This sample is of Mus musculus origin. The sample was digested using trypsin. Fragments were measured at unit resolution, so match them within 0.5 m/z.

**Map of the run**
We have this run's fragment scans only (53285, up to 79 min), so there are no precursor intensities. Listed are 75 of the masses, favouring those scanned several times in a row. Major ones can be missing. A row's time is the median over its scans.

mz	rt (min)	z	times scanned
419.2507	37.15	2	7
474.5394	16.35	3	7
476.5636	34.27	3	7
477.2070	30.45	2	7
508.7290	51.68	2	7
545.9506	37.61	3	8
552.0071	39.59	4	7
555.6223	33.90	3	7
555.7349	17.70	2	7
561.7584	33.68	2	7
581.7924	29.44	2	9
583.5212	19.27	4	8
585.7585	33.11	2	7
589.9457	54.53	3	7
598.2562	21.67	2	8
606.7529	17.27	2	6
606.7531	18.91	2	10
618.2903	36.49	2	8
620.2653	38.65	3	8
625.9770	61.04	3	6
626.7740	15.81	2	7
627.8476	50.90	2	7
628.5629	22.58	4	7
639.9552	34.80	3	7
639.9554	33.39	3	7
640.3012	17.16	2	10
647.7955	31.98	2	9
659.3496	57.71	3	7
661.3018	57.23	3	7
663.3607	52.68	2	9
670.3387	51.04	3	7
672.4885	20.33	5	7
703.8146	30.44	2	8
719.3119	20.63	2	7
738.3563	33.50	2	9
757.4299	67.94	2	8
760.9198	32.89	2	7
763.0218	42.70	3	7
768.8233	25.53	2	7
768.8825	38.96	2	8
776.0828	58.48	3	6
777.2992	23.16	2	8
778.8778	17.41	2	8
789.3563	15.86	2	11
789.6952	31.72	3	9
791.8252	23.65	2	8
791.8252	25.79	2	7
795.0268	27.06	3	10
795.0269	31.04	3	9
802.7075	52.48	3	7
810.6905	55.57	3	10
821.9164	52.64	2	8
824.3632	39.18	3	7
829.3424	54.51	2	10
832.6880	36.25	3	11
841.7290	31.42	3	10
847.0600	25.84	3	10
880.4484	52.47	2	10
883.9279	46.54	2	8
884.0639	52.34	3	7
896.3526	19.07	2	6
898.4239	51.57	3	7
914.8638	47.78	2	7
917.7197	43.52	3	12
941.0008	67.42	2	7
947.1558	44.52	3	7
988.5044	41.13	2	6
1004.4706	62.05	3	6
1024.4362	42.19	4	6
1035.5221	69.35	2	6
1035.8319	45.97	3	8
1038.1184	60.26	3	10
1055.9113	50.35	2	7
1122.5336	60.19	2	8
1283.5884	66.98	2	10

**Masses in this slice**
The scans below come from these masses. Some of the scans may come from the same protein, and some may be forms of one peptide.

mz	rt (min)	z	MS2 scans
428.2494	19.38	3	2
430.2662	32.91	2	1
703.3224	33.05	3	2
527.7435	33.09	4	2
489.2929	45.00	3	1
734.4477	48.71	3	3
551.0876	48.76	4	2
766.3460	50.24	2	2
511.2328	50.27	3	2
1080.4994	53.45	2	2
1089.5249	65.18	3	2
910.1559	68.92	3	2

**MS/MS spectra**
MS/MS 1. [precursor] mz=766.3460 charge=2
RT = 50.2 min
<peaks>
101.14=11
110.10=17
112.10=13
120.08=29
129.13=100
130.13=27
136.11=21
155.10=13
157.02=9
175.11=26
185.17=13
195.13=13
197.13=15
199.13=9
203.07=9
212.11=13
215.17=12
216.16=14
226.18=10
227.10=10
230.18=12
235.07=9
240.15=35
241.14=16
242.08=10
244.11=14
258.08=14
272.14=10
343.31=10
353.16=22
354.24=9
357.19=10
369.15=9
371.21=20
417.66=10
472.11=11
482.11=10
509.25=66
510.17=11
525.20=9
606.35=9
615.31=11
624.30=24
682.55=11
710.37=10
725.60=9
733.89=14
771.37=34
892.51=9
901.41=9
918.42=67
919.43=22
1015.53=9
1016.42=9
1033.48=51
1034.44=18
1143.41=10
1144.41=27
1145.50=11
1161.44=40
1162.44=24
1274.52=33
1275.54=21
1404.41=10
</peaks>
ID: KEIQDFFDC[Carbamidomethyl]SSR - very high, 99%
Assignments:
mz,ion
101.14,a1
120.08,immonium F
157.02,y1-18
175.11,y1
230.18,a2
240.15,b2-18
244.11,y2-18
258.08,b2
343.31,a3
353.16,b3-18
371.21,b3
509.25,y4
510.17,y4 13C
624.30,y5
771.37,y6
918.42,y7
919.43,y7 13C
1016.42,y8-17
1033.48,y8
1034.44,y8 13C
1144.41,y9-17
1145.50,y9-17 13C
1161.44,y9
1162.44,y9 13C
1274.52,y10
1275.54,y10 13C

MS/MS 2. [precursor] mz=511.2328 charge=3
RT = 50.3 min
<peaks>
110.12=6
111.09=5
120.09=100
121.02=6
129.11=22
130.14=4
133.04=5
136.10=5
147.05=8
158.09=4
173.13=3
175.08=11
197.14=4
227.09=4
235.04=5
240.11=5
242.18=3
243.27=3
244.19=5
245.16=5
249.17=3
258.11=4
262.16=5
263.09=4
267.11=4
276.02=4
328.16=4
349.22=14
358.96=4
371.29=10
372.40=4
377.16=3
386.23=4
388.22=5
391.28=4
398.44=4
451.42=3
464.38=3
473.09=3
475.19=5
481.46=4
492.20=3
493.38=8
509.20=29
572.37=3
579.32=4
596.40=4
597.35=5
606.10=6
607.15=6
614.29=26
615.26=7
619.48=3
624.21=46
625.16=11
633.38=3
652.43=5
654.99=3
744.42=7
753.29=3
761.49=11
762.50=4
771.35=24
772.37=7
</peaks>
Same neutral mass as scan 1, in a different charge state and at about the same time. The peaks in common include scan 1's b2, b3, y1, y4, y5 and y6.
ID: KEIQDFFDC[Carbamidomethyl]SSR - very high, 99%
Assignments:
mz,ion
120.09,immonium F
158.09,y1-17
175.08,y1
240.11,b2-18
244.19,y2-18
258.11,b2
262.16,y2
349.22,y3
371.29,b3
386.23,y6(2+)
492.20,y4-17
509.20,y4
597.35,b5-17
614.29,b5
615.26,b5 13C
624.21,y5
625.16,y5 13C
761.49,b6
762.50,b6 13C
771.35,y6
772.37,y6 13C

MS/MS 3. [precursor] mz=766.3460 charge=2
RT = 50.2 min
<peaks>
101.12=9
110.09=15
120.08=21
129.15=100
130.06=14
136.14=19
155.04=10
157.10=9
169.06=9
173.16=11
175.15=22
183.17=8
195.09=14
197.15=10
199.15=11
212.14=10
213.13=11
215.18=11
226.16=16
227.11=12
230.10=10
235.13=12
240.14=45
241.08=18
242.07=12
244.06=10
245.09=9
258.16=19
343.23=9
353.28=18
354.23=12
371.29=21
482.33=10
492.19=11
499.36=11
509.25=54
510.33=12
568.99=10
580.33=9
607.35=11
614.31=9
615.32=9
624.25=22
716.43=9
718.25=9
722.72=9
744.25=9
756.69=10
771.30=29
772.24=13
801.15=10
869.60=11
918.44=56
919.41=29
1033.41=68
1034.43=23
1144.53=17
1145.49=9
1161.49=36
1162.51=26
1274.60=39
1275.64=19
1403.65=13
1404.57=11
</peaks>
The same precursor as scan 1 and at about the same time. Shared peaks include that scan's y1, y4, y5, y6, y7, y8, y9 and y10.
ID: KEIQDFFDC[Carbamidomethyl]SSR - very high, 99%
Assignments:
mz,ion
101.12,a1
120.08,immonium F
157.10,y1-18
175.15,y1
230.10,a2
240.14,b2-18
258.16,b2
343.23,a3
353.28,b3-18
371.29,b3
482.33,b4-17
492.19,y4-17
499.36,b4
509.25,y4
510.33,y4 13C
614.31,b5
624.25,y5
771.30,y6
772.24,y6 13C
918.44,y7
919.41,y7 13C
1033.41,y8
1034.43,y8 13C
1161.49,y9
1162.51,y9 13C
1274.60,y10
1275.64,y10 13C
1403.65,y11
1404.57,y11 13C

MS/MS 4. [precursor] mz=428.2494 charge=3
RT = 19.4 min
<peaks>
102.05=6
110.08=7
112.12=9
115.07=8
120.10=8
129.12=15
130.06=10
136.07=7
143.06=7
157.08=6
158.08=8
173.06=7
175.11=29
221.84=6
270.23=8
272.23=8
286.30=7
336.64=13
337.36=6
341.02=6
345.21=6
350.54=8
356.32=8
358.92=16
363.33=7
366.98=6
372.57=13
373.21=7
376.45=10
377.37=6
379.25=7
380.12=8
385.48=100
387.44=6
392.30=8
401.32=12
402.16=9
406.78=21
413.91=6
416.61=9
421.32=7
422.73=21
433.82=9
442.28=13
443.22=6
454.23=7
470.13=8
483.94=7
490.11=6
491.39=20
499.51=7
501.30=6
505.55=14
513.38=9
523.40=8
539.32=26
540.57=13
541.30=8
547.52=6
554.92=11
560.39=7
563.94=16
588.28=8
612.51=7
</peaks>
ID: RTSVGSRPPAVR - very high, 99%
Assignments:
mz,ion
129.12,a1
158.08,y1-17
175.11,y1
270.23,y5(2+)
372.57,b7(2+)
376.45,y11(3+)
442.28,y4
501.30,b5
505.55,b10(2+)
513.38,y10(2+)
539.32,y5
554.92,b11(2+) or y11-18(2+)
563.94,y11(2+)
588.28,b6

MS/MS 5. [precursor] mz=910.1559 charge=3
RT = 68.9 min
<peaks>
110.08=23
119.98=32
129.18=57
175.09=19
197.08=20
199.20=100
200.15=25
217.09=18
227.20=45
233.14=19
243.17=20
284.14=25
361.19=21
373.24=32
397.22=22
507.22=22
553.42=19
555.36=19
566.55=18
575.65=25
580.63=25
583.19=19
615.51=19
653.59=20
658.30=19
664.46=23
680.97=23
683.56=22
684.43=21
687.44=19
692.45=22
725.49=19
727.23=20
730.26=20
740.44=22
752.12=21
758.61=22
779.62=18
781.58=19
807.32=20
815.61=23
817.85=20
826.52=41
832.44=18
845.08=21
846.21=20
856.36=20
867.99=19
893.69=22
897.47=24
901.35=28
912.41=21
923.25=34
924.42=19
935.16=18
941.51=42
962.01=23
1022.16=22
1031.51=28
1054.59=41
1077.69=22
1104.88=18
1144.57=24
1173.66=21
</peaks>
ID: IISTLANKSDEIQNFIDTLNHTLK - high, 90%
Assignments:
mz,ion
110.08,immonium H
119.98,immonium F
129.18,y1-18
199.20,a2
227.20,b2
243.17,y2-17
361.19,y3
397.22,b4-18
725.49,y6
826.52,y7
901.35,y15(2+)
941.51,y8
1054.59,y9

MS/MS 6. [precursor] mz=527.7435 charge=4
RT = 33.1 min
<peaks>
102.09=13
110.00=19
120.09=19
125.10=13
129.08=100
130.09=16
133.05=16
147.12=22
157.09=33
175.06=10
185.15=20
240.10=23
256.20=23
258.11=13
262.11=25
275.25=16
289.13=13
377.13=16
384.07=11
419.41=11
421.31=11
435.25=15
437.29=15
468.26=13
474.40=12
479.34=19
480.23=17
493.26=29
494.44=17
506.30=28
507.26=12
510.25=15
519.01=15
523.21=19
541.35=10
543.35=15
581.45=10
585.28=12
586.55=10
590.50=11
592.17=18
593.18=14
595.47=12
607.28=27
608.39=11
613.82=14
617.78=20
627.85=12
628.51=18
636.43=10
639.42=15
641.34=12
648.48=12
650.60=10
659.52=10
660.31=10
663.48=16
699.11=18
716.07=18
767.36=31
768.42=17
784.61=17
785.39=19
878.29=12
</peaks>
ID: EQPWHKEC[Carbamidomethyl]FVC[Carbamidomethyl]TAC[Carbamidomethyl]KK - very high, 99%
Assignments:
mz,ion
102.09,a1
110.00,immonium H
120.09,immonium F
129.08,y1-18
147.12,y1
240.10,b2-18
258.11,b2
275.25,y2
435.25,y3
468.26,b7(2+)
506.30,y4
541.35,b4
607.28,y5
608.39,y5 13C
716.07,y11(2+)
767.36,y6
768.42,y6 13C
784.61,y12(2+)

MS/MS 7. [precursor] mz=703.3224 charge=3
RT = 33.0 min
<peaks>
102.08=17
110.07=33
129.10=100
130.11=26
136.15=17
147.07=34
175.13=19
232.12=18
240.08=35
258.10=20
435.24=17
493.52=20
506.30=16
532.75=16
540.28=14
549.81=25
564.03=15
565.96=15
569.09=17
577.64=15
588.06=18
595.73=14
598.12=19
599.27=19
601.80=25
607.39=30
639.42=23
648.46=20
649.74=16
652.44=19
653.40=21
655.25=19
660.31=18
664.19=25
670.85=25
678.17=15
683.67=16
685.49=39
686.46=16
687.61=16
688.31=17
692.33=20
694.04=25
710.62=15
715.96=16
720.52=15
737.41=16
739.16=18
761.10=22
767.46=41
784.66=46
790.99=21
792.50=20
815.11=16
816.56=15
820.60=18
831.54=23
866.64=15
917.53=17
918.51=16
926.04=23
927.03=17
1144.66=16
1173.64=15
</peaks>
Same neutral mass as scan 6, in a different charge state and at about the same time. Recurring here: scan 6's b2, y1, y3, y4, y5, y6, y11(2+) and y12(2+).
ID: EQPWHKEC[Carbamidomethyl]FVC[Carbamidomethyl]TAC[Carbamidomethyl]KK - very high, 99%
Assignments:
mz,ion
102.08,a1
110.07,immonium H
129.10,y1-18
147.07,y1
240.08,b2-18
258.10,b2
435.24,y3
506.30,y4
607.39,y5
660.31,b5-18 or y15(3+)
678.17,b5
715.96,y11(2+)
767.46,y6
784.66,y12(2+)
926.04,y14(2+)
1173.64,y9

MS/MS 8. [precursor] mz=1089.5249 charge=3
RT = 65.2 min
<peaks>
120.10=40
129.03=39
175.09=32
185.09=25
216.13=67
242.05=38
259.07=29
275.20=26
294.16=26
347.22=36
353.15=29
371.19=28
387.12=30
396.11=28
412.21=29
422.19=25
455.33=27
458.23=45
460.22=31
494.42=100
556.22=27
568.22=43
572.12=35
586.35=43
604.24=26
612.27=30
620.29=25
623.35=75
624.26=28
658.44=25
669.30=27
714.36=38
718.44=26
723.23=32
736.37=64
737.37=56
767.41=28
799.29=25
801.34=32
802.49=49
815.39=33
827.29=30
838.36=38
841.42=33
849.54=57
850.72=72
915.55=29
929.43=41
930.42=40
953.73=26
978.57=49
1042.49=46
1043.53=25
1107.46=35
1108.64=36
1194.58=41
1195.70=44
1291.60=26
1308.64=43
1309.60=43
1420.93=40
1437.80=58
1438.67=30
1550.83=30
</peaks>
ID: KSQELQSQLSQC[Carbamidomethyl]NNALENSEELLEFATR - very high, 99%
Assignments:
mz,ion
120.10,immonium F
175.09,y1
216.13,b2
259.07,y2-17
294.16,b5(2+)
347.22,y3
494.42,y4
586.35,b5
620.29,b11-18(2+)
623.35,y5
624.26,y5 13C
714.36,b6
718.44,y6-18
736.37,y6
801.34,b7
849.54,y7
915.55,b16(2+)
929.43,b8
978.57,y8
1042.49,b9
1043.53,b9 13C
1107.46,y9
1194.58,y10
1291.60,y11-17
1308.64,y11
1309.60,y11 13C
1437.80,y12
1438.67,y12 13C
1550.83,y13

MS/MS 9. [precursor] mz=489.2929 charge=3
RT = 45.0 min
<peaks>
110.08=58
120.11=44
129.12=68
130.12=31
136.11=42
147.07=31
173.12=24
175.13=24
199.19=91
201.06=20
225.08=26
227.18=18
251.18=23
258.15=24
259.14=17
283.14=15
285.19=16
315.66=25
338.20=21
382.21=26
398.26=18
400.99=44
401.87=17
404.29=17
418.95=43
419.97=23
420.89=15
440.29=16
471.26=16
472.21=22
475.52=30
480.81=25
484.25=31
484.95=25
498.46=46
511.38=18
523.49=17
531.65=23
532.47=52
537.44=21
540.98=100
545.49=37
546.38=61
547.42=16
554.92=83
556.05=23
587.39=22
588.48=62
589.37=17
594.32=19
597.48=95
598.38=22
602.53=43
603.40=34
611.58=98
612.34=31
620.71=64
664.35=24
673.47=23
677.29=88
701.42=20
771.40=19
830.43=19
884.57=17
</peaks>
ID: LLQRFPNKSHLI - very high, 99%
Assignments:
mz,ion
110.08,immonium H
120.11,immonium F
199.19,a2
227.18,b2
338.20,b3-17
382.21,y3
511.38,b4
597.48,y5
598.38,y5 13C
611.58,b10(2+)
620.71,y10(2+)
677.29,y11(2+)

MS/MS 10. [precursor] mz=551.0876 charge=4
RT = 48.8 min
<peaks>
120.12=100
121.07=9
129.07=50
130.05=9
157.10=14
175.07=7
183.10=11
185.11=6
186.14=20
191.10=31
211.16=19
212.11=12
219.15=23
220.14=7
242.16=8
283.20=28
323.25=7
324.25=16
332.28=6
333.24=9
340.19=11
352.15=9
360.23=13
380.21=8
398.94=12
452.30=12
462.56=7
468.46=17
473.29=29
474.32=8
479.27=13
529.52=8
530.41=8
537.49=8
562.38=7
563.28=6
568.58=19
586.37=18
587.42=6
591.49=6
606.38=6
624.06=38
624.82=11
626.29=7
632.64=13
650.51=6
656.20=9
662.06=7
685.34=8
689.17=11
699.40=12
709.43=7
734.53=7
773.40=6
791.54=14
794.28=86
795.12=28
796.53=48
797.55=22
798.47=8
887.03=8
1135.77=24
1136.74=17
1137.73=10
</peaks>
ID: FANPGKPILKPNKPLILANR - very high, 99%
Assignments:
mz,ion
120.12,immonium F
157.10,y1-18
175.07,y1
191.10,a2
219.15,b2
333.24,b3
360.23,y3
398.94,y7(2+)
473.29,y4
474.32,y4 13C
568.58,y10(2+)
586.37,y5
587.42,y5 13C
591.49,y16(3+)
624.06,y17(3+)
632.64,y11(2+)
662.06,y18(3+)
689.17,y12(2+)
699.40,y6
794.28,y14(2+)
796.53,y7
797.55,y7 13C
1135.77,y10
1136.74,y10 13C

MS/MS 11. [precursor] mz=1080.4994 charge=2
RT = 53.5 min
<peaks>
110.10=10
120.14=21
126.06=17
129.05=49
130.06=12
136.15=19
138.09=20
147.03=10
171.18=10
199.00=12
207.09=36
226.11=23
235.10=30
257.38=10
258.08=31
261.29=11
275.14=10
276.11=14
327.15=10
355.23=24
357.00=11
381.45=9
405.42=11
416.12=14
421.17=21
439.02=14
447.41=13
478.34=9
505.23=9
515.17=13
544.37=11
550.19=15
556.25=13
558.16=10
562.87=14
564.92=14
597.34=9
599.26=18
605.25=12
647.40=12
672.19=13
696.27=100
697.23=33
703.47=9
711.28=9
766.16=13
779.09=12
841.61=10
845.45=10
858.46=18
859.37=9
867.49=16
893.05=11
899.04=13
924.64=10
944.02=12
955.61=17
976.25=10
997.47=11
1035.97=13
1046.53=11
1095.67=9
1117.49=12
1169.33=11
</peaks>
ID: SFIPKENQNFC[Carbamidomethyl]VPC[Carbamidomethyl]YEK - very high, 99%
Assignments:
mz,ion
120.14,immonium F
129.05,y1-18
136.15,immonium Y
147.03,y1
207.09,a2
235.10,b2
258.08,y2-18
276.11,y2
421.17,y3-18
556.25,b5-17
599.26,y4
696.27,y5
697.23,y5 13C
858.46,y13(2+)

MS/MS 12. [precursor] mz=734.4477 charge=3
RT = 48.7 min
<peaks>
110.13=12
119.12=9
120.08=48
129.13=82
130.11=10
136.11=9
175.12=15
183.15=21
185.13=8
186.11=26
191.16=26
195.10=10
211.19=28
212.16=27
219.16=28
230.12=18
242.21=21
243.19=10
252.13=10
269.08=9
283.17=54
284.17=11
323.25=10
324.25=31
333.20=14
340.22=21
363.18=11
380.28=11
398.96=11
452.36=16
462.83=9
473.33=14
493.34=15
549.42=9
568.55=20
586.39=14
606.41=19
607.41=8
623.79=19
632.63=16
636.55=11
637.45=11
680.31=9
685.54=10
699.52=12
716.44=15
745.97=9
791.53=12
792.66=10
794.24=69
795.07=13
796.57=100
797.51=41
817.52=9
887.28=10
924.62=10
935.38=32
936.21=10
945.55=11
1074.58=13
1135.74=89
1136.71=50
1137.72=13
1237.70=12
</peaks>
Same neutral mass as scan 10, in a different charge state and at about the same time. The peaks in common include scan 10's y5, y6, y7, y7(2+), y10, y10(2+), y11(2+) and y14(2+).
ID: FANPGKPILKPNKPLILANR - very high, 99%
Assignments:
mz,ion
120.08,immonium F
175.12,y1
191.16,a2
219.16,b2
333.20,b3
398.96,y7(2+)
462.83,y8(2+)
473.33,y4
568.55,y10(2+)
586.39,y5
632.63,y11(2+)
699.52,y6
745.97,y13(2+)
794.24,y14(2+)
796.57,y7
797.51,y7 13C
924.62,y8
935.38,y17(2+)
1135.74,y10
1136.71,y10 13C

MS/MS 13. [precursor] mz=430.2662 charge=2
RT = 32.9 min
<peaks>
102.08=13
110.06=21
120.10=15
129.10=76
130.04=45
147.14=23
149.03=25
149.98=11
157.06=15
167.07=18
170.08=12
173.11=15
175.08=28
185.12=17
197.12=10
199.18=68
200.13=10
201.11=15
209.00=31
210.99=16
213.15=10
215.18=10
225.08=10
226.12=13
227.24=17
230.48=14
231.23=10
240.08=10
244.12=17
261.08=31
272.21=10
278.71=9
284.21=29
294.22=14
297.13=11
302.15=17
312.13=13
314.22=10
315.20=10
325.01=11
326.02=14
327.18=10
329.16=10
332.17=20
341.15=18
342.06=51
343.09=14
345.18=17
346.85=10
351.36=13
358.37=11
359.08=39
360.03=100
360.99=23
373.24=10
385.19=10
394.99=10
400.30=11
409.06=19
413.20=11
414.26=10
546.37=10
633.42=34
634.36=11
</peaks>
ID: IISTLANK - very high, 99%
Assignments:
mz,ion
129.10,y1-18
147.14,y1
199.18,a2
227.24,b2
244.12,y2-17
261.08,y2
314.22,b3
332.17,y3
546.37,y5
633.42,y6
634.36,y6 13C

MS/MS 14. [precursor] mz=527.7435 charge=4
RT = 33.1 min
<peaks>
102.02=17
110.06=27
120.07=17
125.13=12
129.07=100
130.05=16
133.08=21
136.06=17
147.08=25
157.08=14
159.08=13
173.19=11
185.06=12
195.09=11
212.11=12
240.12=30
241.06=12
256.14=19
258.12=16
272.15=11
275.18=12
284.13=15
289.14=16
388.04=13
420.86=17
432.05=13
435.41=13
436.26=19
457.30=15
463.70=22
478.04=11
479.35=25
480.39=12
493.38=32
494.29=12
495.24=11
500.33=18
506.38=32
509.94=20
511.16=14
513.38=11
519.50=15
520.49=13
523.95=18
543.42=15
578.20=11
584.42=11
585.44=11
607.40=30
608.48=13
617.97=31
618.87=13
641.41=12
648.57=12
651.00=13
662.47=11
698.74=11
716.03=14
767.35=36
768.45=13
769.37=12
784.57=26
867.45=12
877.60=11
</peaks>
The same precursor as scan 6 and at about the same time. Recurring here: that scan's b2, y1, y2, y4, y5, y6, y11(2+) and y12(2+).
ID: EQPWHKEC[Carbamidomethyl]FVC[Carbamidomethyl]TAC[Carbamidomethyl]KK - very high, 99%
Assignments:
mz,ion
110.06,immonium H
120.07,immonium F
129.07,y1-18
147.08,y1
159.08,immonium W
240.12,b2-18
258.12,b2
275.18,y2
506.38,y4
607.40,y5
608.48,y5 13C
617.97,y14(3+)
662.47,b10-18(2+)
716.03,y11(2+)
767.35,y6
768.45,y6 13C
784.57,y12(2+)
877.60,y13(2+)

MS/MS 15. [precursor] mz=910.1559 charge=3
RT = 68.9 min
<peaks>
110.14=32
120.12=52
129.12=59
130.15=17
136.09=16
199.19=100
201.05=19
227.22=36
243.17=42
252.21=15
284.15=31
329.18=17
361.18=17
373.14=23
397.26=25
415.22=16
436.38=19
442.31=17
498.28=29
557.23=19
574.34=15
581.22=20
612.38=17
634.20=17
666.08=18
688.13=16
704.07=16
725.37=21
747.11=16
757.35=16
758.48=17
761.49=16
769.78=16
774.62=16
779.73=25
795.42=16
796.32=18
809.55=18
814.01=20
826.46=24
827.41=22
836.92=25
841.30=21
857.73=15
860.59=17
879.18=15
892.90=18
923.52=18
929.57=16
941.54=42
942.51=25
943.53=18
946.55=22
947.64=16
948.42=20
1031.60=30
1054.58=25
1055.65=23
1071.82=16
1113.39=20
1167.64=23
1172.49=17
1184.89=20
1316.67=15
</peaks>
The same precursor as scan 5 and at about the same time. The peaks in common include that scan's b2, y3, y6, y7, y8 and y9.
ID: IISTLANKSDEIQNFIDTLNHTLK - very high, 99%
Assignments:
mz,ion
110.14,immonium H
120.12,immonium F
129.12,y1-18
199.19,a2
227.22,b2
243.17,y2-17
361.18,y3
397.26,b4-18
415.22,b4
498.28,y4
612.38,y5
725.37,y6
826.46,y7
923.52,y8-18
941.54,y8
942.51,y8 13C
1054.58,y9
1172.49,b11
1184.89,b21(2+)

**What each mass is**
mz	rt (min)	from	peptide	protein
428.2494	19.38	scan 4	RTSVGSRPPAVR	Fsd1l
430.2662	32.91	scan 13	IISTLANK	Fsd1l
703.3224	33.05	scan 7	EQPWHKEC[Carbamidomethyl]FVC[Carbamidomethyl]TAC[Carbamidomethyl]KK	Fhl2
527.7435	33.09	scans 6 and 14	EQPWHKEC[Carbamidomethyl]FVC[Carbamidomethyl]TAC[Carbamidomethyl]KK	Fhl2
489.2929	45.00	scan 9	LLQRFPNKSHLI	Chchd1
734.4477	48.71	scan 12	FANPGKPILKPNKPLILANR	Chchd1
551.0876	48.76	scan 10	FANPGKPILKPNKPLILANR	Chchd1
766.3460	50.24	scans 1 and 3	KEIQDFFDC[Carbamidomethyl]SSR	Chchd1
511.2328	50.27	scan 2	KEIQDFFDC[Carbamidomethyl]SSR	Chchd1
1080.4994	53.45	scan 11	SFIPKENQNFC[Carbamidomethyl]VPC[Carbamidomethyl]YEK	Fhl2
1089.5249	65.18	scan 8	KSQELQSQLSQC[Carbamidomethyl]NNALENSEELLEFATR	Fsd1l
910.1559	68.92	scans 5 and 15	IISTLANKSDEIQNFIDTLNHTLK	Fsd1l

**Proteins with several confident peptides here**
- Scans 1, 2, 3, 9, 10 and 12: 3 peptides of Small ribosomal subunit protein mS37 (Chchd1, Q9CQA6). These scans cover residues 13-32, 68-79 and 107-118 of its 118 residues.
- Scans 4, 5, 8, 13 and 15: 4 peptides of FSD1-like protein (Fsd1l, Q8BYN5). These scans cover residues 11-34, 76-103 and 328-339 of its 507 residues.
- Scans 6, 7, 11 and 14: 2 peptides of Four and a half LIM domains protein 2 (Fhl2, O70433). These scans cover residues 140-156 and 178-193 of its 279 residues.